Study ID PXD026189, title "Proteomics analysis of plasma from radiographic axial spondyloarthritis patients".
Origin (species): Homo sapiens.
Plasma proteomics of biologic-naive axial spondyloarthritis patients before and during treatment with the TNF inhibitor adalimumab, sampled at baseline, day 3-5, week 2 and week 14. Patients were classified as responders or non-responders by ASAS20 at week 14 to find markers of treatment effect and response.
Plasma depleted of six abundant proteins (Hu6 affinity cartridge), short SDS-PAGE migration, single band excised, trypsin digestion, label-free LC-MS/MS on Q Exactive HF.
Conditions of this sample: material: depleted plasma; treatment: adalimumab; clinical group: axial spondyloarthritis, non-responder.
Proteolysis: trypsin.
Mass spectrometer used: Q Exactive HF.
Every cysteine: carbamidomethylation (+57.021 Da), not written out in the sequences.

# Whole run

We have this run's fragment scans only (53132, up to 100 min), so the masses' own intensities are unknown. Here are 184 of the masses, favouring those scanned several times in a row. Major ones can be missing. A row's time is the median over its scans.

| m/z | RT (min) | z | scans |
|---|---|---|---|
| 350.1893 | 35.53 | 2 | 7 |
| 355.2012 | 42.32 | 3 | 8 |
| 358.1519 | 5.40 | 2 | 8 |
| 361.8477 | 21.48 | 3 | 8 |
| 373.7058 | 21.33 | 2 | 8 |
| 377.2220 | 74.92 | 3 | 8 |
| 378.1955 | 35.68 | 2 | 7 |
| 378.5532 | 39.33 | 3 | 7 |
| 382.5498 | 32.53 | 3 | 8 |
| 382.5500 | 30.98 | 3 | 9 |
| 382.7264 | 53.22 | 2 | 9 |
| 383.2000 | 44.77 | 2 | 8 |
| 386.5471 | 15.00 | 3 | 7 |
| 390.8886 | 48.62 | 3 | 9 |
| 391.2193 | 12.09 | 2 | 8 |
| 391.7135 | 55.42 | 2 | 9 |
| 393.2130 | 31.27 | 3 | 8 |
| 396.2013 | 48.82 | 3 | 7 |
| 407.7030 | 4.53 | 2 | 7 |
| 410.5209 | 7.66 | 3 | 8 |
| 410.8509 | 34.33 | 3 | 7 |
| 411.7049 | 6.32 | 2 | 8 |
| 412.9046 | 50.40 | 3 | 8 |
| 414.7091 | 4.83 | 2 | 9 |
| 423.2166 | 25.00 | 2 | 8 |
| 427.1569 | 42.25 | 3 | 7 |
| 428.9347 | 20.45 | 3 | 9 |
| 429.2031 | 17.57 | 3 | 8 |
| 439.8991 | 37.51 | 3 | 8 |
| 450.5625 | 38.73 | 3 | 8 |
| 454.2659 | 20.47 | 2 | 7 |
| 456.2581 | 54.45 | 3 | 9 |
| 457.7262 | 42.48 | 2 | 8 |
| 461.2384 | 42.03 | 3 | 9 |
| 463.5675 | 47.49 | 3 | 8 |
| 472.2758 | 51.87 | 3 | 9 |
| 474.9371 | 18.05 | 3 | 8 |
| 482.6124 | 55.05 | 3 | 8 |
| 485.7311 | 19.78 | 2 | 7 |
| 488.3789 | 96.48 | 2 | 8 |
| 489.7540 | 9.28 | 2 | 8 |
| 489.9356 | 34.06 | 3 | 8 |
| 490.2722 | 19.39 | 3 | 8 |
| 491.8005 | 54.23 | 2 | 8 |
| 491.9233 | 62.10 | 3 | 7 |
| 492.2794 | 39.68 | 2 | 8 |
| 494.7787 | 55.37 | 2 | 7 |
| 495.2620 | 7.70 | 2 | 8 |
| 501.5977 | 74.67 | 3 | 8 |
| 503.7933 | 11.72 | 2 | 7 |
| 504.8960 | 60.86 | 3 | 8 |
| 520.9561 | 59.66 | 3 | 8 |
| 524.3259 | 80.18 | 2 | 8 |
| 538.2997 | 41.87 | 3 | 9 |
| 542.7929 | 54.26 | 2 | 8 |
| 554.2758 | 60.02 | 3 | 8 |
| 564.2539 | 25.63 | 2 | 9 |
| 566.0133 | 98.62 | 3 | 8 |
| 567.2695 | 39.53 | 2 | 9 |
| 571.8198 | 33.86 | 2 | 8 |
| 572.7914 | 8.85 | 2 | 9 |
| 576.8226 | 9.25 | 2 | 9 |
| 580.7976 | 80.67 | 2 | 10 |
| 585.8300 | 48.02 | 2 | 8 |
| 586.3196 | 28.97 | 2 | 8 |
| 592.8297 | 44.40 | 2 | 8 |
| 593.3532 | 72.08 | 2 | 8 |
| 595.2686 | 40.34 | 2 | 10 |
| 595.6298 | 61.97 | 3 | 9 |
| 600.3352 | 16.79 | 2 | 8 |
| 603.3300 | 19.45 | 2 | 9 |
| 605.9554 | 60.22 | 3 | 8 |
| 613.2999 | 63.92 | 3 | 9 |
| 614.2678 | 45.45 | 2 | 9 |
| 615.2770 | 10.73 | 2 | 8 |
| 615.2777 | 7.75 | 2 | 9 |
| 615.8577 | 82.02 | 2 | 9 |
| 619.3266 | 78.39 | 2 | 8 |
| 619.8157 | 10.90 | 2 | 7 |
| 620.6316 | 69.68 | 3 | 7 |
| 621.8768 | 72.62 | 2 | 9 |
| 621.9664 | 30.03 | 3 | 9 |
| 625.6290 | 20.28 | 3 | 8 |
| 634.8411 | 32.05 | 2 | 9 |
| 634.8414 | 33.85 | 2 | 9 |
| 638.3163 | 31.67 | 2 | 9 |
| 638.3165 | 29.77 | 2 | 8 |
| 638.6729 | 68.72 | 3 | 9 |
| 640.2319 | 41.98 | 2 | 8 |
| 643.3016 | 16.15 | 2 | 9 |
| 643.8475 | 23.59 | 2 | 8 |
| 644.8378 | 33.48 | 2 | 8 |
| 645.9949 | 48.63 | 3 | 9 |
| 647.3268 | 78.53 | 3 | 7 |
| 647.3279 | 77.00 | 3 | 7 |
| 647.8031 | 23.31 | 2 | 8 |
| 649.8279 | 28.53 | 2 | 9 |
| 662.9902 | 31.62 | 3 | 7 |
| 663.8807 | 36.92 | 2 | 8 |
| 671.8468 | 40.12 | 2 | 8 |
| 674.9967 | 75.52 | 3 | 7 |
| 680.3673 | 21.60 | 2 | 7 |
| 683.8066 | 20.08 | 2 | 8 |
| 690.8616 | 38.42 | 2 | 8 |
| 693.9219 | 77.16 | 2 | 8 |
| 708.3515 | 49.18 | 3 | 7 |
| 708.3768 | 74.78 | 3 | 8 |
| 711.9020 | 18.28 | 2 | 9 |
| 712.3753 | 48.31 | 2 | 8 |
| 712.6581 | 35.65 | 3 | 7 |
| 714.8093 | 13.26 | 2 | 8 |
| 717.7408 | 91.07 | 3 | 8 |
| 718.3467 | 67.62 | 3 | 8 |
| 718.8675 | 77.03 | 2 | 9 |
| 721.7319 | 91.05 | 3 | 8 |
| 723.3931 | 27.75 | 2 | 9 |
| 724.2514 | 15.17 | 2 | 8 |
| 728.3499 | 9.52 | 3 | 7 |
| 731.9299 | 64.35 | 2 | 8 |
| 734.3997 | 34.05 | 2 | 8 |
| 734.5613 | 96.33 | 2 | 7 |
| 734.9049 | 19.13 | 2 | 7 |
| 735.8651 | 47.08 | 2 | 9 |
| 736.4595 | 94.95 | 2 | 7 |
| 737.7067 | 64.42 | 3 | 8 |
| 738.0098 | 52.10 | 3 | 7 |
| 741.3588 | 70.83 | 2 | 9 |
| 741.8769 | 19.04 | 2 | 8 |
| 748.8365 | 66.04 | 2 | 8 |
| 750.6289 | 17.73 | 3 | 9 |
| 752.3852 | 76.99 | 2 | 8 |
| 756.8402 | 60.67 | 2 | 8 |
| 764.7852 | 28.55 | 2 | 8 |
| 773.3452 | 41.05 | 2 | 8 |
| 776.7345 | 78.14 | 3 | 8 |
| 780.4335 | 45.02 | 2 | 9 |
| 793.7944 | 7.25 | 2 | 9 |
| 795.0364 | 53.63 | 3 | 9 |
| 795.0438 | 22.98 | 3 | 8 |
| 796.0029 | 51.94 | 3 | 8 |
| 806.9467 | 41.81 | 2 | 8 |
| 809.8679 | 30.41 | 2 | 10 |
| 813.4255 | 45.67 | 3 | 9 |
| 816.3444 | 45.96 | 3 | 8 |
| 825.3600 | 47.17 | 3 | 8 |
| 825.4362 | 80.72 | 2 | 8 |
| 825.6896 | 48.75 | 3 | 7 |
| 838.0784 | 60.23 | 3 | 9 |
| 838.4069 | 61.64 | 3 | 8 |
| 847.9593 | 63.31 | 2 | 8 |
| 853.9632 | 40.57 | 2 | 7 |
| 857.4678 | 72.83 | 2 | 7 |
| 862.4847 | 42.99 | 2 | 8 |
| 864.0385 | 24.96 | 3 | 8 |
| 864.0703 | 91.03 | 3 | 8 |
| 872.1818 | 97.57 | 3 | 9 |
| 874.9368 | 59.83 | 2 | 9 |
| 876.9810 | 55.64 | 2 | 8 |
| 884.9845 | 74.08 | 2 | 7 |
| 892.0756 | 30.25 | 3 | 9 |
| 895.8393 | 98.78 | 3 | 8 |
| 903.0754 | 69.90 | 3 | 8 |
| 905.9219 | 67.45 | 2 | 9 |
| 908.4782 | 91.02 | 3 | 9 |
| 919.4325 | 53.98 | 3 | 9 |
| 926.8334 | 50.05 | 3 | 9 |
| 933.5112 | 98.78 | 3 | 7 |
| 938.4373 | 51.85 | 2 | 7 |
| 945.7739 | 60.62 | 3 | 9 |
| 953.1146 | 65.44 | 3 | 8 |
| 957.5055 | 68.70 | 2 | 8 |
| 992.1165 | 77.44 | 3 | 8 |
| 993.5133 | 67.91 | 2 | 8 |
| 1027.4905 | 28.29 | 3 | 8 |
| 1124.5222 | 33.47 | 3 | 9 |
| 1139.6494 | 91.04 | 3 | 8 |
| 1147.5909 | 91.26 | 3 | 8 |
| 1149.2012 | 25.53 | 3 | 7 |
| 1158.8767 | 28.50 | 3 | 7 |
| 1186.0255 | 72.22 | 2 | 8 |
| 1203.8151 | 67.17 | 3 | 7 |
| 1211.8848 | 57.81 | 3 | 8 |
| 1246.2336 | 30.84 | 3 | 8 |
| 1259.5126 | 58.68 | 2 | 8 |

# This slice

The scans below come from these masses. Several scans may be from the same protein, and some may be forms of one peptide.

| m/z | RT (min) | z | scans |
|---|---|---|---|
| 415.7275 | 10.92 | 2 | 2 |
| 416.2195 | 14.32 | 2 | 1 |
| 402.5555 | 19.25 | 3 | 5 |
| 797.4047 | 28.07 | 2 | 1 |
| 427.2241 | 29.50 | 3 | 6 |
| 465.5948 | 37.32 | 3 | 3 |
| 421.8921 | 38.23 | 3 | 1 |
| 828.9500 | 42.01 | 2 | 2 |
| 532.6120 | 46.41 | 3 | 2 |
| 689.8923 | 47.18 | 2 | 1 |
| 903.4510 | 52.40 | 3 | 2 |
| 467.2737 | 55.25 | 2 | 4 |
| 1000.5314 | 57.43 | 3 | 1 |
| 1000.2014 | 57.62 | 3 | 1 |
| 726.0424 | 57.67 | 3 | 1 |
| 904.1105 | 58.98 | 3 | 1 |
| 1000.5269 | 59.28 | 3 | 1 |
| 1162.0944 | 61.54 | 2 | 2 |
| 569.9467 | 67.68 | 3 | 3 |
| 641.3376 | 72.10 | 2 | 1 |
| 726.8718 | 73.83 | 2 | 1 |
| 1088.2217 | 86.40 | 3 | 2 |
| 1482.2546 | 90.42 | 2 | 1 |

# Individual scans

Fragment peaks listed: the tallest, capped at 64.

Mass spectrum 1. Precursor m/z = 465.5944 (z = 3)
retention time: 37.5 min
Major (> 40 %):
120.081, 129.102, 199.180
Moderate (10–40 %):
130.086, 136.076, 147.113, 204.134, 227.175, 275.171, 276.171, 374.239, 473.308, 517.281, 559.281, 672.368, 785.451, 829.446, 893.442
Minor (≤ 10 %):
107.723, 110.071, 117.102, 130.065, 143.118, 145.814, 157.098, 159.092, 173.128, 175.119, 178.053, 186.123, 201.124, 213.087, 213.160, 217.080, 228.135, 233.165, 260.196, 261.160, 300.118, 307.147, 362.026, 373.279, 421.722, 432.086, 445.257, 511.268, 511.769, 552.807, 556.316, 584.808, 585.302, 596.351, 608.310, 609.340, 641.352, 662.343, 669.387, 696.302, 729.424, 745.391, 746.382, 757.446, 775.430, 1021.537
Proposed peptide: LLFKGSEM[+15.9949]VVAGK
Confidence: very high
From: Inter-alpha-trypsin inhibitor heavy chain H4 (ITIH4, Q14624)
Matched peaks: y1-H2O at 129.102, a2 at 199.180, imm(F) at 120.081, y1 at 147.113, y9 at 893.442, y3 at 275.171, y2 at 204.134, y1-NH3 at 130.086, b3 at 374.239, int. FK at 276.171, b2 at 227.175, y5 at 473.308, int. LF-CO at 233.165, y2-H2O at 186.123, b9^2+i at 511.769, b9^2 at 511.268, b9 at 1021.537, y11^2 at 584.808, int. VAG at 228.135, int. LF at 261.160, y12^2 at 641.352, int. SE at 217.080, y11-CH4SO^2 at 552.807, b7 at 775.430

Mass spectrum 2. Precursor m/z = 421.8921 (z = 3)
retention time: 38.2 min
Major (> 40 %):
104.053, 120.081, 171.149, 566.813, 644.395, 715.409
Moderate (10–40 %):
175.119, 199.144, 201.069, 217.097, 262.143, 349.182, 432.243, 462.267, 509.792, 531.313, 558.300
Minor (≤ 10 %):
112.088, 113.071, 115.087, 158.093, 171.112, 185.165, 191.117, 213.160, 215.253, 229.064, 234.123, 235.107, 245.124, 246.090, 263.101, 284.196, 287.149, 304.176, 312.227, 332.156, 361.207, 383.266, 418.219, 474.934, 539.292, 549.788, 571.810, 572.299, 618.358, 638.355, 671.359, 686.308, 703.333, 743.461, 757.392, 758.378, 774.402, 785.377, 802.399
Proposed peptide: MNFRPGVLSSR
Confidence: very high
From: Inter-alpha-trypsin inhibitor heavy chain H4 (ITIH4, Q14624)
Matched peaks: imm(M) at 104.053, y10^2 at 566.813, imm(F) at 120.081, y7 at 715.409, y3 at 349.182, y4 at 462.267, y9^2 at 509.792, y1 at 175.119, y10-NH3^2 at 558.300, b2 at 246.090, int. VL-CO at 185.165, int. NFR at 418.219, int. VL at 213.160, y6 at 618.358, b2-NH3 at 229.064, imm(R-NH3) at 112.088, b7 at 802.399, b6-NH3 at 686.308, y2-NH3 at 245.124, y1-NH3 at 158.093, b7-NH3 at 785.377, b6 at 703.333, int. FR at 304.176, a7 at 774.402, y3-NH3 at 332.156

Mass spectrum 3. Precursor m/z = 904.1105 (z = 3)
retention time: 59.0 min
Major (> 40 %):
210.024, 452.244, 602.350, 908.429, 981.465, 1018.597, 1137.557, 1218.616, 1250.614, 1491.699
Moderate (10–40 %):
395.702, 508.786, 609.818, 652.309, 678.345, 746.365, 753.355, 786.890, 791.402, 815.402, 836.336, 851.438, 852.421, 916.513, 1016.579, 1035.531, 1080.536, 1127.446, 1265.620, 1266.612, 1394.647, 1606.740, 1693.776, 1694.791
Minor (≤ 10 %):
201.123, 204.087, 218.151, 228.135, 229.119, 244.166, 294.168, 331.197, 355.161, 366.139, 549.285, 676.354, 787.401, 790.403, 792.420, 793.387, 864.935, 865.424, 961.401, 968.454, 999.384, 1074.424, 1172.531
Proposed peptide: HRQ[+0.9840]GPVNLLSDPEQGVEVTGQYER via the M+1 peak
Confidence: high
From: Inter-alpha-trypsin inhibitor heavy chain H4 (ITIH4, Q14624)
Matched peaks: b11 at 1218.616, y13 at 1491.699, y10 at 1137.557, y8 at 981.465, b8^2 at 452.244, b7+i at 791.402, y6 at 753.355, b11^2 at 609.818, y7 at 852.421, y13^2 at 746.365, b7^2 at 395.702, y9 at 1080.536, y11 at 1265.620, y15+i at 1694.791, b14^2 at 786.890, y5 at 652.309, b9 at 1016.579, b15^2 at 815.402, y15 at 1693.776, y14 at 1606.740, b9^2 at 508.786, y12 at 1394.647, b6 at 676.354, b2 at 294.168, int. PEQ at 355.161, b7 at 790.403, int. VE at 229.119, b16^2 at 864.935, int. NL at 228.135, int. LS at 201.123

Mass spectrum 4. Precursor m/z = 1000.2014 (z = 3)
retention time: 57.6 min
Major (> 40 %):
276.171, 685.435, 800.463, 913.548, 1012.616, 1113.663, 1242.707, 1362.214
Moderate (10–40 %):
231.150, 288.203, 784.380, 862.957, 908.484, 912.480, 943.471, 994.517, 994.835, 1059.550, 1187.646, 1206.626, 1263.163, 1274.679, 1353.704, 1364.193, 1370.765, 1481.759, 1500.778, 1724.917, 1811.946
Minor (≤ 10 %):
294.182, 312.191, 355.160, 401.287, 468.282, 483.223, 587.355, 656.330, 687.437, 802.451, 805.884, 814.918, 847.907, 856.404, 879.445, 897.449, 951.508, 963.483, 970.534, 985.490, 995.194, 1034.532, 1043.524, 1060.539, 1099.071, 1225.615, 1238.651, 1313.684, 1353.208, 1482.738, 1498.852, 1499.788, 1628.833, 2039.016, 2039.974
Proposed peptide: FKPTLSQQQ[+0.9840]KSPEQQETVLDGNLIIR
Confidence: low
Alternatives: FKPTLSQQ[+0.9840]QKSPEQQETVLDGNLIIR (low)
The doubt is over which residue is modified.
From: Inter-alpha-trypsin inhibitor heavy chain H4 (ITIH4, Q14624)
Matched peaks, taking the likeliest candidate: y8 at 913.548, y24^2 at 1362.214, y6 at 685.435, y10 at 1113.663, y7 at 800.463, y9 at 1012.616, y11 at 1242.707, b2 at 276.171, b12-H2O at 1353.704, y15 at 1724.917, y12 at 1370.765, y21^2 at 1206.626, y16 at 1811.946, parent-NH3^3 at 994.517, y24^3 at 908.484, b11 at 1274.679, y15^2 at 862.957, y22^2 at 1263.163, b9 at 1059.550, b10 at 1187.646, y2 at 288.203, b13 at 1500.778, b16^2 at 943.471, b18^2 at 1043.524, y17^2 at 970.534, y3 at 401.287, b5^2 at 294.182, parent^2 at 1499.788, b5 at 587.355, y24-H2O^2 at 1353.208, b18-H2O^2 at 1034.532, b14^2 at 814.918, int. PEQ at 355.160, y23^2 at 1313.684, y19^2 at 1099.071, b17-NH3^2 at 985.490, int. PEQQ at 483.223, b7 at 802.451, int. PTL at 312.191, b14 at 1628.833

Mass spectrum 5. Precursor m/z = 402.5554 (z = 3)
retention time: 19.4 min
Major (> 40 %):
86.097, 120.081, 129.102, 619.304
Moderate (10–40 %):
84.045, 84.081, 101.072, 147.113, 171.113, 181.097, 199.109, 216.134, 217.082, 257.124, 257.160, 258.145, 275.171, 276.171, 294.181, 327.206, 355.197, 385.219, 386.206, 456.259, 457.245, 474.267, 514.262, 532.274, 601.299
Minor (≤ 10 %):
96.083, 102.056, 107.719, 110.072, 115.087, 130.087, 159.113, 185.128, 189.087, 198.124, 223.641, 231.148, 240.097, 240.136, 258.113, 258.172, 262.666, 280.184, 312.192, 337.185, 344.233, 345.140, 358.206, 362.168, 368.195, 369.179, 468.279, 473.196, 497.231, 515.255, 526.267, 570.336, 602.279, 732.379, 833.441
Proposed peptide: FKPTLSQ[+0.9840]QQK
Confidence: high
Alternatives: FKPTLSQQ[+0.9840]QK (very low)
The doubt is over which residue is modified.
From: Inter-alpha-trypsin inhibitor heavy chain H4 (ITIH4, Q14624)
Matched peaks, taking the likeliest candidate: y1-H2O at 129.102, y5 at 619.304, imm(L/I) at 86.097, imm(F) at 120.081, imm(K-NH3) at 84.081, y3-NH3 at 386.206, y4 at 532.274, y2-NH3 at 258.145, y3-H2O at 385.219, b2 at 276.171, b4-NH3 at 457.245, y1 at 147.113, y4-H2O at 514.262, int. PT at 199.109, imm(Q) at 101.072, y2 at 275.171, b4 at 474.267, int. PT-CO at 171.113, imm(Q-NH3) at 84.045, int. PT-H2O at 181.097, y2-H2O at 257.160, int. QQ at 257.124, int. SQ[+0.9840] at 217.082, b5^2 at 294.181, b4-H2O at 456.259, y5-H2O at 601.299, int. SQ[+0.9840]Q at 345.140, y5-NH3 at 602.279, int. SQ[+0.9840]-CO at 189.087, y1-NH3 at 130.087, y6 at 732.379, int. PTL at 312.192, y4-NH3 at 515.255, b5-NH3 at 570.336, int. SQ[+0.9840]QQ at 473.196, y7 at 833.441

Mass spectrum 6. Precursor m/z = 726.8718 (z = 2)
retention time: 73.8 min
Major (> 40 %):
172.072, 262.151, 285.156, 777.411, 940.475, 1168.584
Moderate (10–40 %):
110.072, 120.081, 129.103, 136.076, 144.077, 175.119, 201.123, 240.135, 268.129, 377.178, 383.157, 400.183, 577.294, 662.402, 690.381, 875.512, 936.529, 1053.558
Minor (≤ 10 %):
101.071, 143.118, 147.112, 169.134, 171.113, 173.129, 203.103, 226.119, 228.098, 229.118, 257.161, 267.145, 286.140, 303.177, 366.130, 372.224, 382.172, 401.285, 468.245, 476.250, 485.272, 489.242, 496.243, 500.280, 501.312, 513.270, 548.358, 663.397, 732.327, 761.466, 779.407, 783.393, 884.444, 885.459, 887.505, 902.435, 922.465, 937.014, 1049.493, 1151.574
Proposed peptide: NGIDIYSLTVDSR
Confidence: very high
From: Inter-alpha-trypsin inhibitor heavy chain H4 (ITIH4, Q14624)
Matched peaks: y8 at 940.475, y10 at 1168.584, b2 at 172.072, y7 at 777.411, y2 at 262.151, b3 at 285.156, b4 at 400.183, imm(Y) at 136.076, y9 at 1053.558, y5 at 577.294, y1 at 175.119, y6 at 690.381, b4-NH3 at 383.157, b3-NH3 at 268.129, int. SL at 201.123, a2 at 144.077, y3 at 377.178, y4 at 476.250, b4-H2O at 382.172, int. ID at 229.118, int. GID at 286.140, a3 at 257.161, a5 at 485.272, int. GI-CO at 143.118, b5 at 513.270, b5-NH3 at 496.243, int. SL-CO at 173.129, int. GI at 171.113, b3-H2O at 267.145, y8-H2O at 922.465

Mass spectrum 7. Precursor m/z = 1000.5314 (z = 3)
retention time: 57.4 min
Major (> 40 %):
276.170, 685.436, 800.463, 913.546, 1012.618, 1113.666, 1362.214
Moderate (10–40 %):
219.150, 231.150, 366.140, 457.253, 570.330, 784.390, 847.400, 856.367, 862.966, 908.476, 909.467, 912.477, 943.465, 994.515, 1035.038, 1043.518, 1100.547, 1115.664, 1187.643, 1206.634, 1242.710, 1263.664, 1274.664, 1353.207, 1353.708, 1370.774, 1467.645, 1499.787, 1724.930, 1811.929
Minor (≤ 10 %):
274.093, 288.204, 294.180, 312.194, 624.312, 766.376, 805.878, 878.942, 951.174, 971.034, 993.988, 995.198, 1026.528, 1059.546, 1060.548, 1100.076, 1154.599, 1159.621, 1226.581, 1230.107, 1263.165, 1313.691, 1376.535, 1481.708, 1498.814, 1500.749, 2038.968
Proposed peptide: FKPTLSQ[+0.9840]QQKSPEQQETVLDGNLIIR via the M+1 peak
Confidence: high
From: Inter-alpha-trypsin inhibitor heavy chain H4 (ITIH4, Q14624)
Matched peaks: y8 at 913.546, y24^2 at 1362.214, y10 at 1113.666, y6 at 685.436, y7 at 800.463, y9 at 1012.618, b2 at 276.170, y11 at 1242.710, b12-H2O at 1353.708, y15 at 1724.930, parent-NH3^3 at 994.515, y12 at 1370.774, y21^2 at 1206.634, b4-NH3 at 457.253, y16 at 1811.929, y24-H2O^2 at 1353.207, b11 at 1274.664, b18^2 at 1043.518, b10 at 1187.643, b5-NH3 at 570.330, y24^3 at 908.476, y22^2+i at 1263.664, b16^2 at 943.465, parent^2 at 1499.787, y15^2 at 862.966, y22^2 at 1263.165, b9+i at 1060.548, y2 at 288.204, b9 at 1059.546, y23^2 at 1313.691, y13 at 1498.814, int. PTL at 312.194, y25^3 at 951.174, b19^2 at 1100.076, b5^2 at 294.180, b13 at 1500.749, b17^2 at 993.988, b15^2 at 878.942, y20-NH3^2 at 1154.599

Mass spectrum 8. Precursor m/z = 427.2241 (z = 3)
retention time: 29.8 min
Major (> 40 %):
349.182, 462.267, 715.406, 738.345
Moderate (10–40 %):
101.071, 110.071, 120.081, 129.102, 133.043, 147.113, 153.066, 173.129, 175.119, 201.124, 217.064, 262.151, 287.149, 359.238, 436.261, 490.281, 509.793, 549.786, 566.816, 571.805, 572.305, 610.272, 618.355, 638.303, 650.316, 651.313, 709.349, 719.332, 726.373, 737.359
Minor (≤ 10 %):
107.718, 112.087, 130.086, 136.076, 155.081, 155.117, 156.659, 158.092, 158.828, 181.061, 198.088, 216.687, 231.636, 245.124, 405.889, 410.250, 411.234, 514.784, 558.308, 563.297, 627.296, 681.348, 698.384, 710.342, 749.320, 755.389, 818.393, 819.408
Relative to scan 2, the neutral mass is about 16.00 Da heavier. Shared peaks include that scan's y1, y3, y4, y6, y7, y9^2 and y10^2. Shifted by that mass: that scan's b6 to 719.332, b7 to 818.393.
Proposed peptide: M[+15.9949]NFRPGVLSSR
Confidence: very high
From: Inter-alpha-trypsin inhibitor heavy chain H4 (ITIH4, Q14624)
Matched peaks: y3 at 349.182, y4 at 462.267, y7 at 715.406, y1 at 175.119, y10^2 at 566.816, y9^2 at 509.793, int. LS-CO at 173.129, imm(F) at 120.081, y2 at 262.151, int. LS at 201.124, y8^2 at 436.261, y6 at 618.355, b6 at 719.332, y4^2 at 231.636, y1-NH3 at 158.092, b7 at 818.393, int. RPGV at 410.250, y2-NH3 at 245.124, int. PG at 155.081, imm(R-NH3) at 112.087, parent-CH4SO^3 at 405.889, y7-NH3 at 698.384, y10-NH3^2 at 558.308, b2-CH4SO at 198.088

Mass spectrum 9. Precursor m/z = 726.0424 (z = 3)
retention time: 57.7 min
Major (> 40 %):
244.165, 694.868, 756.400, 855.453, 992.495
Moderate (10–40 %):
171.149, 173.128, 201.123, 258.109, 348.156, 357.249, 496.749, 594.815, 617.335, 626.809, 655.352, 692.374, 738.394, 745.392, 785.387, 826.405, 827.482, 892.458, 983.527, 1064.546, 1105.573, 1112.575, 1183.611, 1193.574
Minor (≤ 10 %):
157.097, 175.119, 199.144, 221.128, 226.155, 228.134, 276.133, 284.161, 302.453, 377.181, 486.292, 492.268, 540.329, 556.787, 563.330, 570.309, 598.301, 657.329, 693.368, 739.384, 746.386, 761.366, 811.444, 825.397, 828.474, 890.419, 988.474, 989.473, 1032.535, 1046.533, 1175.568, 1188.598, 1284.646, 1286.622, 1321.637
Proposed peptide: VVNRAN[+0.9840]TVQEATFQMELPK
Confidence: high
Alternatives: VVN[+0.9840]RANTVQEATFQMELPK (very low)
The doubt is over which residue is modified.
From: Inter-alpha-trypsin inhibitor heavy chain H4 (ITIH4, Q14624)
Matched peaks, taking the likeliest candidate: b7 at 756.400, y2 at 244.165, b9 at 983.527, y7 at 892.458, y3 at 357.249, int. TV-CO at 173.128, y6 at 745.392, y9 at 1064.546, b6 at 655.352, y5 at 617.335, y10 at 1193.574, b10 at 1112.575, b7-H2O at 738.394, int. TV at 201.123, a2 at 171.149, b11 at 1183.611, int. QE at 258.109, b10^2 at 556.787, y4 at 486.292, b2 at 199.144, int. FQ at 276.133, y2-H2O at 226.155, int. TFQ at 377.181, b12 at 1284.646, y10-H2O at 1175.568, y9-H2O at 1046.533, int. VQ at 228.134, b5 at 540.329, y11 at 1321.637, b9^2 at 492.268

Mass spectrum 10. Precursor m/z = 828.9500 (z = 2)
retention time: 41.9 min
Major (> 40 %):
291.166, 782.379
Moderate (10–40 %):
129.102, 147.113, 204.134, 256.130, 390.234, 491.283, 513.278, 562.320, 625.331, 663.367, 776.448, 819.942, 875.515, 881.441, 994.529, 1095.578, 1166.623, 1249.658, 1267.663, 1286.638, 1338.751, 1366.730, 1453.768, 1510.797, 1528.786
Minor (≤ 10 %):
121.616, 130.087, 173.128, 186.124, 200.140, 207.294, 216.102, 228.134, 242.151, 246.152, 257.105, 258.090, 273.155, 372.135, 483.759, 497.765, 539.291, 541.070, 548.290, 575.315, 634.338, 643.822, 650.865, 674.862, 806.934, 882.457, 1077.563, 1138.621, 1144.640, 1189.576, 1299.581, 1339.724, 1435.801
Proposed peptide: LQDRGPDVLTATVSGK
Confidence: very high
From: Inter-alpha-trypsin inhibitor heavy chain H4 (ITIH4, Q14624)
Matched peaks: y3 at 291.166, b7 at 782.379, y2 at 204.134, b13 at 1366.730, b9 at 994.529, y5 at 491.283, y1-H2O at 129.102, b12 at 1267.663, y4 at 390.234, parent-H2O^2 at 819.942, y9 at 875.515, b14 at 1453.768, b11 at 1166.623, b8 at 881.441, y1 at 147.113, y6 at 562.320, b12-H2O^2 at 625.331, y7 at 663.367, b10 at 1095.578, b4 at 513.278, b15 at 1510.797, b12-H2O at 1249.658, y8 at 776.448, y13^2 at 650.865, y1-NH3 at 130.087, y3-H2O at 273.155, a11 at 1138.621, y2-H2O at 186.124, b10-H2O^2 at 539.291, b12^2 at 634.338, b9^2 at 497.765, b2 at 242.151, b10-H2O at 1077.563, b10^2 at 548.290, b13-H2O^2 at 674.862

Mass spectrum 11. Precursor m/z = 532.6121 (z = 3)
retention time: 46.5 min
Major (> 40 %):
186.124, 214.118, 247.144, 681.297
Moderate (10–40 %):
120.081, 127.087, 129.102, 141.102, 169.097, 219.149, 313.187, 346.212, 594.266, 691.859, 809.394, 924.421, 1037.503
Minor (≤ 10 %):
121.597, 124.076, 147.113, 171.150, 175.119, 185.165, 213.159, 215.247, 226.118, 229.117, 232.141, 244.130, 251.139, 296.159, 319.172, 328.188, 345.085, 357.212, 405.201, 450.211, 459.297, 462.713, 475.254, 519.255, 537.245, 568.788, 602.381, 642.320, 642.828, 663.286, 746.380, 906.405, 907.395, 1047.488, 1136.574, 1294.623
Proposed peptide: NVVFVIDKSGSMSGR
Confidence: very high
From: Inter-alpha-trypsin inhibitor heavy chain H4 (ITIH4, Q14624)
Matched peaks: a2 at 186.124, int. VF at 247.144, b2 at 214.118, y7 at 681.297, int. VF-CO at 219.149, y9 at 924.421, y8 at 809.394, y10 at 1037.503, imm(F) at 120.081, y6 at 594.266, int. VVF at 346.212, b3 at 313.187, y13^2 at 691.859, y11 at 1136.574, int. DK at 244.130, y12^2 at 642.320, y10^2 at 519.255, y11^2 at 568.788, int. VI-CO at 185.165, y4 at 450.211, int. VI at 213.159, y1 at 175.119, y9^2 at 462.713, y7-H2O at 663.286, y5 at 537.245, y3 at 319.172, int. VID at 328.188, int. FVID at 475.254, y9-NH3 at 907.395, b3-NH3 at 296.159, y9-H2O at 906.405, int. IDK at 357.212, y2 at 232.141, int. ID at 229.117, y8^2 at 405.201, int. VFVI at 459.297

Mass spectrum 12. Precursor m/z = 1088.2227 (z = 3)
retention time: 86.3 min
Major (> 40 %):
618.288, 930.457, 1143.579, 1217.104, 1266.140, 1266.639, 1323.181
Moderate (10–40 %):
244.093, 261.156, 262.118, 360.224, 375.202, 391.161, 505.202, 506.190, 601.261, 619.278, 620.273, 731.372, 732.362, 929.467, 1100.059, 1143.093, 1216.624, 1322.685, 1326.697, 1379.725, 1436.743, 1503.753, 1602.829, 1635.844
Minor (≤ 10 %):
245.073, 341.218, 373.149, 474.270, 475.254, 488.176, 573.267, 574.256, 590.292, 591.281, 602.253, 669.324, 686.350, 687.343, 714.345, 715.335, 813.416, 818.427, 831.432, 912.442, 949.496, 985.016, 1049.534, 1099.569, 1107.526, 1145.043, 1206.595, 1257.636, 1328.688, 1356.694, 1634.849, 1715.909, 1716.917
Proposed peptide: DQFNLIVFSTEATQWRPSLVPASAEN[+0.9840]VNK
Confidence: high
From: Inter-alpha-trypsin inhibitor heavy chain H4 (ITIH4, Q14624)
Matched peaks: y23^2 at 1266.639, y22^2 at 1217.104, y24^2 at 1323.181, b5 at 618.288, y21^2 at 1143.579, y9 at 930.457, b2 at 244.093, y2 at 261.156, y13 at 1326.697, int. FN at 262.118, b4 at 505.202, y20^2 at 1100.059, int. FNL at 375.202, b5-NH3 at 601.261, y3 at 360.224, b6 at 731.372, y25^2 at 1379.725, b3 at 391.161, y26^2 at 1436.743, y18^2 at 985.016, b4-NH3 at 488.176, b6-NH3 at 714.345, y17^2 at 949.496, y19^2 at 1049.534, y4 at 475.254, y23-H2O^2 at 1257.636, b3-H2O at 373.149, y9-H2O at 912.442, a5 at 590.292, int. NLI at 341.218, b7-NH3 at 813.416

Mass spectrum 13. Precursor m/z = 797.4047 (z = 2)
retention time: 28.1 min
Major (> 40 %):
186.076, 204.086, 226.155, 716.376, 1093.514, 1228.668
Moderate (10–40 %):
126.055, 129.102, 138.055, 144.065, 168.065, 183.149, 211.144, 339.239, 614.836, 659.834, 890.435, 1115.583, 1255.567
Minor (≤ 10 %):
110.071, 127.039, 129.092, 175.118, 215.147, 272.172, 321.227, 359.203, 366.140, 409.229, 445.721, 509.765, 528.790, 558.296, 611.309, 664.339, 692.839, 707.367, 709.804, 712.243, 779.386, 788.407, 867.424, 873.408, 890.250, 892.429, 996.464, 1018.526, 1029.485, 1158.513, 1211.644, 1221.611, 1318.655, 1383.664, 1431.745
Proposed peptide: IPKPEASFSPR, carrying O-linked sugar of composition HexNAc1Hex1 (+365.132 Da) at an undetermined site
Confidence: high
From: Inter-alpha-trypsin inhibitor heavy chain H4 (ITIH4, Q14624)
Matched peaks: Y0 at 1228.668, int. PK at 226.155, oxonium HexNAc-H2O at 186.076, Y1^2 at 716.376, oxonium HexNAc at 204.086, y8 at 890.435, oxonium HexNAc fragment at 138.055, Y0^2 at 614.836, b3 at 339.239, oxonium HexNAc fragment at 144.065, b2 at 211.144, a2 at 183.149, y10 at 1115.583, oxonium HexNAc-2H2O at 168.065, y9 at 1018.526, y10^2 at 558.296, oxonium HexHexNAc at 366.140, Y1 at 1431.745, y9^2 at 509.765, y1 at 175.118, y8^2 at 445.721, y3 at 359.203, b3-H2O at 321.227, y6 at 664.339, y2 at 272.172, y8-NH3 at 873.408

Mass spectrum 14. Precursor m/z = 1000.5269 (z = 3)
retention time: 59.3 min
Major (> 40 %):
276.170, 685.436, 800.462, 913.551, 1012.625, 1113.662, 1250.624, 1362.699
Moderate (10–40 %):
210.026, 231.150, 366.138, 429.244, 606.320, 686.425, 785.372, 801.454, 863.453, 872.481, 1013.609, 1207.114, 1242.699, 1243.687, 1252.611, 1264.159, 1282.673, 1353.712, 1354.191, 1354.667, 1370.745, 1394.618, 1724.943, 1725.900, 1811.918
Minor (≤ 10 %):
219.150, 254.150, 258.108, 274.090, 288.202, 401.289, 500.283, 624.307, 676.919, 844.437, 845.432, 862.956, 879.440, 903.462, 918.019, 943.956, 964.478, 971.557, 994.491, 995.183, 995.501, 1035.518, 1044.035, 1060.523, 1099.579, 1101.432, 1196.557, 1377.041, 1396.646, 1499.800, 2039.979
Proposed peptide: FKPTLSQQQ[+0.9840]KSPEQ[+0.9840]QETVLDGNLIIR
Confidence: very low
Alternatives: FKPTLSQQ[+0.9840]QKSPEQ[+0.9840]QETVLDGNLIIR (very low); FKPTLSQ[+0.9840]QQKSPEQ[+0.9840]QETVLDGNLIIR (very low); FKPTLSQQQ[+0.9840]KSPEQQ[+0.9840]ETVLDGNLIIR (very low)
The doubt is over which residue is modified.
From: Inter-alpha-trypsin inhibitor heavy chain H4 (ITIH4, Q14624)
Matched peaks, taking the likeliest candidate: y24^2 at 1362.699, y8 at 913.551, y6 at 685.436, y7 at 800.462, y10 at 1113.662, b2 at 276.170, y9 at 1012.625, y11 at 1242.699, y24-NH3^2 at 1354.191, y21^2 at 1207.114, y15 at 1725.900, b12-H2O at 1353.712, y12 at 1370.745, y15^2 at 863.453, b16^2 at 943.956, y13 at 1499.800, b18-NH3^2 at 1035.518, int. QQ[+0.9840] at 258.108, y3 at 401.289, y2 at 288.202, b15^2 at 879.440, b17^2 at 994.491, y19^2 at 1099.579, b18^2 at 1044.035

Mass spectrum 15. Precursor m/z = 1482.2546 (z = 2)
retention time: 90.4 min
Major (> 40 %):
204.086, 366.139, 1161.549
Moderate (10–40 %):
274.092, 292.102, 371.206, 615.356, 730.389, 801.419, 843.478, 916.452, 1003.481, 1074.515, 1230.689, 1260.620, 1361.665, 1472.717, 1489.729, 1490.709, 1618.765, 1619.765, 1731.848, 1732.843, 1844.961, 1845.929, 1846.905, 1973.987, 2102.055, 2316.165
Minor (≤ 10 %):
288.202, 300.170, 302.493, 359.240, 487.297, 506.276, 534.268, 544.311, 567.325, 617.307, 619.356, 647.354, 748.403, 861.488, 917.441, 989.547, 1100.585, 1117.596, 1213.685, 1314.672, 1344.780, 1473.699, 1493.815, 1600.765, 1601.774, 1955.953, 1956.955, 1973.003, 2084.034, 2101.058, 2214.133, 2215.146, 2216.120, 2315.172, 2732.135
Proposed peptide: LWAYLTIQQ[+0.9840]LLEQTVSASDADQQALR via the M+1 peak
Confidence: high
From: Inter-alpha-trypsin inhibitor heavy chain H4 (ITIH4, Q14624)
Matched peaks: y11 at 1161.549, y6 at 730.389, y13 at 1361.665, y15+i at 1619.765, y9 at 1003.481, y16+i at 1732.843, y15 at 1618.765, y19 at 2102.055, y5 at 615.356, y16 at 1731.848, y14 at 1489.729, y12 at 1260.620, y7 at 801.419, y10 at 1074.515, b7-H2O at 843.478, b3 at 371.206, y18 at 1973.987, y21 at 2316.165, y14-NH3 at 1472.717, y8 at 916.452, y19-H2O at 2084.034, b6 at 748.403, b4 at 534.268, y20 at 2215.146, b5 at 647.354, y15-H2O+i at 1601.774, b7 at 861.488, b20-NH3 at 2216.120, a4 at 506.276, y18-NH3 at 1956.955, y3 at 359.240, a5 at 619.356, y4 at 487.297, b8 at 989.547, b9-H2O at 1100.585, b2 at 300.170, y2 at 288.202, y15-H2O at 1600.765, y18-H2O at 1955.953

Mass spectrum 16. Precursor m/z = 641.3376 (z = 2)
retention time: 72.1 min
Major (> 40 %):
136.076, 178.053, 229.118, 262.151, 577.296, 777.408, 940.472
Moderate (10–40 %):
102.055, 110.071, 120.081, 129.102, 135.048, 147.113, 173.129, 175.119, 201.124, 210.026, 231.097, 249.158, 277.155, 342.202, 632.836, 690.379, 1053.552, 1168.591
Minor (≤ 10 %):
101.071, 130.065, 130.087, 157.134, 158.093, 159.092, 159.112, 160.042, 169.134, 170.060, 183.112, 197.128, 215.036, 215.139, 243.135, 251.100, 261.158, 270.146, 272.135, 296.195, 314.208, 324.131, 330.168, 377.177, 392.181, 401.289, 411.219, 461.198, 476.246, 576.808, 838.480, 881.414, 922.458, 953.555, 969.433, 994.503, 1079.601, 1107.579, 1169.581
Compared with scan 6, this peptide measures about 171.07 Da lighter. The peaks in common include that scan's y3, y4, y5, y6, y7, y8, y9 and y10. Moved by the same mass: scan 6's b4 to 229.118 (b2 here), b5 to 342.202 (b3 here).
Proposed peptide: IDIYSLTVDSR
Confidence: very high
From: Inter-alpha-trypsin inhibitor heavy chain H4 (ITIH4, Q14624)
Matched peaks: y8 at 940.472, y7 at 777.408, y2 at 262.151, b2 at 229.118, y5 at 577.296, imm(Y) at 136.076, a2 at 201.124, y1 at 175.119, y6 at 690.379, b3 at 342.202, y9 at 1053.552, int. IY-CO at 249.158, y10 at 1168.591, int. IY at 277.155, y4 at 476.246, y8-H2O at 922.458, y3 at 377.177, y1-NH3 at 158.093, int. YS at 251.100, int. DIY at 392.181, int. LT at 215.139, a3 at 314.208, int. LT-H2O at 197.128

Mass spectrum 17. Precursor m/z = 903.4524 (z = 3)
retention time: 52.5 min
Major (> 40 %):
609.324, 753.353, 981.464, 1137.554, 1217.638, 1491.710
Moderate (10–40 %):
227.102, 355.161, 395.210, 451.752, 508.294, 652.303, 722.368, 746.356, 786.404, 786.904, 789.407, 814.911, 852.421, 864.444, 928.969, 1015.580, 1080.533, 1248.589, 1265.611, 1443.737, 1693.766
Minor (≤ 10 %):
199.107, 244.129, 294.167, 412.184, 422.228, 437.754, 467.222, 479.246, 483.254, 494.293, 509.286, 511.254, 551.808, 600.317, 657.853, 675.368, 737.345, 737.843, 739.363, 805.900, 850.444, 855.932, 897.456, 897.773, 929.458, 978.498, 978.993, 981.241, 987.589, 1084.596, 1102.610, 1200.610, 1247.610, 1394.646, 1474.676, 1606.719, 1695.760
Proposed peptide: HRQGPVNLLSDPEQGVEVTGQYER
Confidence: very high
From: Inter-alpha-trypsin inhibitor heavy chain H4 (ITIH4, Q14624)
Matched peaks: b11 at 1217.638, y13 at 1491.710, y10 at 1137.554, y8 at 981.464, y6 at 753.353, b11^2 at 609.324, y7 at 852.421, b8^2 at 451.752, y11 at 1265.611, y13^2 at 746.356, y9 at 1080.533, y5 at 652.303, b9 at 1015.580, y15 at 1693.766, b14^2+i at 786.904, int. PEQ at 355.161, b15^2 at 814.911, b14^2 at 786.404, b9^2 at 508.294, y11-NH3 at 1248.589, b13^2 at 722.368, b13 at 1443.737, b7 at 789.407, b7^2 at 395.210, b16^2 at 864.444, b17^2 at 928.969, int. PE at 227.102, b10 at 1102.610, b10^2 at 551.808, b6 at 675.368, y14 at 1606.719, y12 at 1394.646, b11-NH3 at 1200.610, b2 at 294.167, b11-H2O^2 at 600.317, b10-H2O at 1084.596, parent-NH3^3 at 897.773, y3 at 467.222, y13-NH3^2 at 737.843, y13-NH3 at 1474.676, int. PEQG at 412.184, b12^2 at 657.853, int. PE-CO at 199.107, y11-H2O at 1247.610, y13-H2O^2 at 737.345, b18^2 at 978.498, a9 at 987.589, parent-H2O^3 at 897.456, b16-NH3^2 at 855.932, b4 at 479.246, int. PEQGV at 511.254, b15-H2O^2 at 805.900, b3 at 422.228

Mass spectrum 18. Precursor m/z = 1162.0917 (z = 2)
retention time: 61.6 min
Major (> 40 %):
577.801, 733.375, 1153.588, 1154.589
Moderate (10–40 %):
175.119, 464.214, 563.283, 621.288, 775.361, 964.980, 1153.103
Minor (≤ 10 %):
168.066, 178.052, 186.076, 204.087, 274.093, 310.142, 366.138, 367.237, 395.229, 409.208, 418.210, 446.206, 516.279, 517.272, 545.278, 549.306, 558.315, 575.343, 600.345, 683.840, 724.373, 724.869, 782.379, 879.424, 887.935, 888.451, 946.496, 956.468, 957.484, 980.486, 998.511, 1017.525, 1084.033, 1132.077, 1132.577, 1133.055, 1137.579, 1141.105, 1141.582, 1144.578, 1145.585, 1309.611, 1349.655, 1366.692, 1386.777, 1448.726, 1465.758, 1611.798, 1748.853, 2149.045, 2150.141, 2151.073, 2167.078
Proposed peptide: [-17.0265]-QLGLPGPPDVPDHAAYHPFRR
Confidence: very high
From: Inter-alpha-trypsin inhibitor heavy chain H4 (ITIH4, Q14624)
Matched peaks: y12^2 at 733.375, y9 at 1154.589, parent-NH3^2 at 1153.588, y1 at 175.119, parent-H2O^2 at 1153.103, y17^2 at 964.980, int. PGPPDV at 563.283, int. PGPPD at 464.214, int. PPDVPD at 621.288, y11^2 at 683.840, y17-NH3^2 at 956.468, y15^2 at 887.935, b15^2 at 724.869, b20 at 2149.045, y4 at 575.343, b4 at 395.229, y4-NH3 at 558.315, b17 at 1748.853, y12-H2O^2 at 724.373, y9-NH3 at 1137.579, y11-NH3 at 1349.655, int. PPDV at 409.208, y7 at 946.496, y15-NH3^2 at 879.424, b6 at 549.306, int. PPD at 310.142, b15 at 1448.726, y13-NH3^2 at 782.379, b16 at 1611.798, y11 at 1366.692, a4 at 367.237, y12 at 1465.758, y8 at 1017.525

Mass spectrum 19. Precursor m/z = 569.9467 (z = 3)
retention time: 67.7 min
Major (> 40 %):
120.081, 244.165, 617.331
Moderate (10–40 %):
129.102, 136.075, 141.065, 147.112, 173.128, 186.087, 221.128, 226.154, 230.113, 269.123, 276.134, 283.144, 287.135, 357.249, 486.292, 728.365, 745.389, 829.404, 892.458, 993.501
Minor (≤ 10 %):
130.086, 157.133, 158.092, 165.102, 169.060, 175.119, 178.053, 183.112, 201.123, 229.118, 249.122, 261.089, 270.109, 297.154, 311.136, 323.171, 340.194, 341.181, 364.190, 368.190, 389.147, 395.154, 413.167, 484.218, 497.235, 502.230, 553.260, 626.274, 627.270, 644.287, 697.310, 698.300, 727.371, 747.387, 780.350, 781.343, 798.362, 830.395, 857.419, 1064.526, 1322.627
Against scan 9, the neutral mass is about 468.29 Da lighter. Recurring here: scan 9's y2, y3, y4, y5, y6 and y7. Shifted by that mass: scan 9's b10 to 644.287 (b6 here).
Proposed peptide: ANTVQ[+0.9840]EATFQMELPK
Confidence: very high
From: Inter-alpha-trypsin inhibitor heavy chain H4 (ITIH4, Q14624)
Matched peaks: imm(F) at 120.081, y2 at 244.165, y5 at 617.331, y6 at 745.389, y6-NH3 at 728.365, int. TV-CO at 173.128, y7 at 892.458, y3 at 357.249, y1-H2O at 129.102, b2 at 186.087, y1 at 147.112, int. TF-CO at 221.128, y8 at 993.501, y4 at 486.292, y2-H2O at 226.154, int. FQ at 276.134, b3 at 287.135, b3-H2O at 269.123, int. TV at 201.123, b2-NH3 at 169.060, int. QME at 389.147, b8-H2O at 798.362, b6-H2O at 626.274, b7-H2O at 697.310, y1-NH3 at 130.086, y6-H2O^2 at 364.190, b6 at 644.287, int. QMEL at 502.230, b4-H2O at 368.190, b7-NH3 at 698.300, int. ME at 261.089, b5-H2O at 497.235, int. VQ[+0.9840] at 229.118, int. TF at 249.122, int. TV-H2O at 183.112, a2 at 158.092, b3-NH3 at 270.109, y11 at 1322.627

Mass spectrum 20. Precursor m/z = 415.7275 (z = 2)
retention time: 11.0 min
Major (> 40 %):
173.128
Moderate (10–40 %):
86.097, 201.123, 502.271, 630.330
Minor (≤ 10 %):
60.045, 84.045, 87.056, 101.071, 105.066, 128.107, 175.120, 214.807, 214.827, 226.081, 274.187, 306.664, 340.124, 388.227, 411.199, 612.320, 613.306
Proposed peptide: SIQNNVR
Confidence: very high
From: Inter-alpha-trypsin inhibitor heavy chain H4 (ITIH4, Q14624)
Matched peaks: a2 at 173.128, y5 at 630.330, y4 at 502.271, imm(L/I) at 86.097, b2 at 201.123, imm(Q) at 101.071, y1 at 175.120, y5-NH3 at 613.306, imm(Q-NH3) at 84.045, y3 at 388.227, y2 at 274.187, imm(N) at 87.056, a1 at 60.045

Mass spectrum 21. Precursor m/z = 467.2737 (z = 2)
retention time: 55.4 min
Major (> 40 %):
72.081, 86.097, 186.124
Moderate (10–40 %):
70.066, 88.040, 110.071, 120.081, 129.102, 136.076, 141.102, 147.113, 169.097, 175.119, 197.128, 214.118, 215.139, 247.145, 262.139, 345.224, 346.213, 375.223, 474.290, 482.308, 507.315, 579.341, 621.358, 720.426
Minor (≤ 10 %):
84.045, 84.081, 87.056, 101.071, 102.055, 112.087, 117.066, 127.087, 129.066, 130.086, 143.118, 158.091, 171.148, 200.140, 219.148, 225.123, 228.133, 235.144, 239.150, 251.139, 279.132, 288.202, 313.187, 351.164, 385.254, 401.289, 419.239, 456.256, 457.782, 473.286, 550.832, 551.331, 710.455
Relative to scan 11, this peptide measures about 662.28 Da lighter. Shared peaks include that scan's b2 and b3. Shifted by that mass: that scan's y8 to 147.113 (y1 here), y9 to 262.139 (y2 here), y10 to 375.223 (y3 here), y11 to 474.290 (y4 here).
Proposed peptide: NVVFVIDK
Confidence: very high
From: Inter-alpha-trypsin inhibitor heavy chain H4 (ITIH4, Q14624)
Matched peaks: a2 at 186.124, imm(L/I) at 86.097, imm(V) at 72.081, y3 at 375.223, y6 at 720.426, b2 at 214.118, imm(F) at 120.081, y5 at 621.358, y2 at 262.139, int. VF at 247.145, int. VVF at 346.213, y1 at 147.113, y1-H2O at 129.102, imm(D) at 88.040, y4 at 474.290, imm(K-NH3) at 84.081, int. VF-CO at 219.148, b3 at 313.187, y1-NH3 at 130.086, a1 at 87.056

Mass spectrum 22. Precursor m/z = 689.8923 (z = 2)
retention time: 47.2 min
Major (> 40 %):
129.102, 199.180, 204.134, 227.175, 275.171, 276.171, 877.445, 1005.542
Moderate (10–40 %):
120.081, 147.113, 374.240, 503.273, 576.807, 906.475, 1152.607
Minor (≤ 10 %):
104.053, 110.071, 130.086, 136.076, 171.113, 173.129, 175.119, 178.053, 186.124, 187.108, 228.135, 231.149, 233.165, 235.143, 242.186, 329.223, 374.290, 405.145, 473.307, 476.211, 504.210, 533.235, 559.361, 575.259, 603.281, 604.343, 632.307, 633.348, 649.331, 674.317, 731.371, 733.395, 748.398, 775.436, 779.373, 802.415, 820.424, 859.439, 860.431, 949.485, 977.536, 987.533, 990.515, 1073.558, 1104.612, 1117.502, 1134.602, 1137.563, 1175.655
Against scan 1, this peptide measures about 15.99 Da lighter. Shared peaks include that scan's b2, b3, b7, y1, y2, y3 and y5. Shifted by that mass, divided by the ion's charge: scan 1's b9 to 1005.542, b9^2 to 503.273, y9 to 877.445, y11^2 to 576.807, y12^2 to 633.348.
Proposed peptide: LLFKGSEMVVAGK
Confidence: very high
From: Inter-alpha-trypsin inhibitor heavy chain H4 (ITIH4, Q14624)
Matched peaks: y1-H2O at 129.102, y9 at 877.445, b2 at 227.175, y3 at 275.171, a2 at 199.180, int. FK at 276.171, b9 at 1005.542, y2 at 204.134, b3 at 374.240, imm(F) at 120.081, y11^2 at 576.807, y11 at 1152.607, y1 at 147.113, b9^2 at 503.273, b8 at 906.475, y2-H2O at 186.124, y8 at 820.424, y1-NH3 at 130.086, y12^2 at 633.348, b10 at 1104.612, y7 at 733.395, y5 at 473.307, y6 at 604.343, b7 at 775.436, y8-H2O at 802.415, y9-H2O at 859.439, b11 at 1175.655, b5 at 559.361, int. GSEM at 405.145, y2-NH3 at 187.108, y11-H2O at 1134.602, int. VAG at 228.135, imm(M) at 104.053, b9-H2O at 987.533, int. VA at 171.113

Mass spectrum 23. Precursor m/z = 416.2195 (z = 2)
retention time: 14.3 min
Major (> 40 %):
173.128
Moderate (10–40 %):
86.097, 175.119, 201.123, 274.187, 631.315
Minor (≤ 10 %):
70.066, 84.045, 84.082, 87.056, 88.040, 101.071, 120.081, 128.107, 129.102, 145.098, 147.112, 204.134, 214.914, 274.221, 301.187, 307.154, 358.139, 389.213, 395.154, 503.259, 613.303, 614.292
Compared with scan 20, the neutral mass is about 0.98 Da heavier. The peaks in common include scan 20's b2, y1 and y2. Shifted by that mass: scan 20's y3 to 389.213, y4 to 503.259, y5 to 631.315.
Proposed peptide: SIQNN[+0.9840]VR
Confidence: very high
From: Inter-alpha-trypsin inhibitor heavy chain H4 (ITIH4, Q14624)
Matched peaks: a2 at 173.128, y2 at 274.187, y5 at 631.315, imm(L/I) at 86.097, b2 at 201.123, y1 at 175.119, y4 at 503.259, imm(Q) at 101.071, y5-NH3 at 614.292, a3 at 301.187, imm(Q-NH3) at 84.045, y3 at 389.213, imm(N) at 87.056

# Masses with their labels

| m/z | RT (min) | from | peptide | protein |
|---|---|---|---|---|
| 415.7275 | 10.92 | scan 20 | SIQNNVR | ITIH4 |
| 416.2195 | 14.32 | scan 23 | SIQNN[+0.9840]VR | ITIH4 |
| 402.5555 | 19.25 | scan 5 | FKPTLSQ[+0.9840]QQK (site uncertain) | ITIH4 |
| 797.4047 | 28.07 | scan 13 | IPKPEASFSPR + O-linked sugar of composition HexNAc1Hex1 (+365.132 Da) (site open) | ITIH4 |
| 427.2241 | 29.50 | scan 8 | M[+15.9949]NFRPGVLSSR | ITIH4 |
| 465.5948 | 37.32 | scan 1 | LLFKGSEM[+15.9949]VVAGK | ITIH4 |
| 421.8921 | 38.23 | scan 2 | MNFRPGVLSSR | ITIH4 |
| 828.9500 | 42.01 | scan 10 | LQDRGPDVLTATVSGK | ITIH4 |
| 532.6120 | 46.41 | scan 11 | NVVFVIDKSGSMSGR | ITIH4 |
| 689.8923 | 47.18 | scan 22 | LLFKGSEMVVAGK | ITIH4 |
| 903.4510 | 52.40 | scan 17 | HRQGPVNLLSDPEQGVEVTGQYER | ITIH4 |
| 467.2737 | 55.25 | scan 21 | NVVFVIDK | ITIH4 |
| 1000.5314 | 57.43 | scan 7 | FKPTLSQ[+0.9840]QQKSPEQQETVLDGNLIIR via the M+1 peak | ITIH4 |
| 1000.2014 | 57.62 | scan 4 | FKPTLSQQQ[+0.9840]KSPEQQETVLDGNLIIR (site uncertain) | ITIH4 |
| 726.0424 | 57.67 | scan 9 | VVNRAN[+0.9840]TVQEATFQMELPK (site uncertain) | ITIH4 |
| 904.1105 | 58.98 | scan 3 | HRQ[+0.9840]GPVNLLSDPEQGVEVTGQYER via the M+1 peak | ITIH4 |
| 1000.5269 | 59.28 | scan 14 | FKPTLSQQQ[+0.9840]KSPEQ[+0.9840]QETVLDGNLIIR (site uncertain) | ITIH4 |
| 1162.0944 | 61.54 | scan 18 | [-17.0265]-QLGLPGPPDVPDHAAYHPFRR | ITIH4 |
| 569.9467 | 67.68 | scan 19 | ANTVQ[+0.9840]EATFQMELPK | ITIH4 |
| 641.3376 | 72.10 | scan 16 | IDIYSLTVDSR | ITIH4 |
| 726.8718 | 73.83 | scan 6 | NGIDIYSLTVDSR | ITIH4 |
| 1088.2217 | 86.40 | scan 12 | DQFNLIVFSTEATQWRPSLVPASAEN[+0.9840]VNK | ITIH4 |
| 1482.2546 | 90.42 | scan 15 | LWAYLTIQQ[+0.9840]LLEQTVSASDADQQALR via the M+1 peak | ITIH4 |

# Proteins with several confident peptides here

- Scans 1, 2, 3, 4, 5, 6, 7, 8, 9, 10, 11, 12, 13, 14, 15, 16, 17, 18, 19, 20, 21, 22 and 23: 17 peptides of Inter-alpha-trypsin inhibitor heavy chain H4 (ITIH4, Q14624). These scans cover residues 31-43, 57-75, 215-240, 274-288, 308-336, 397-403, 484-512, 547-572, 634-644, 658-689 and 752-775 of its 930 residues.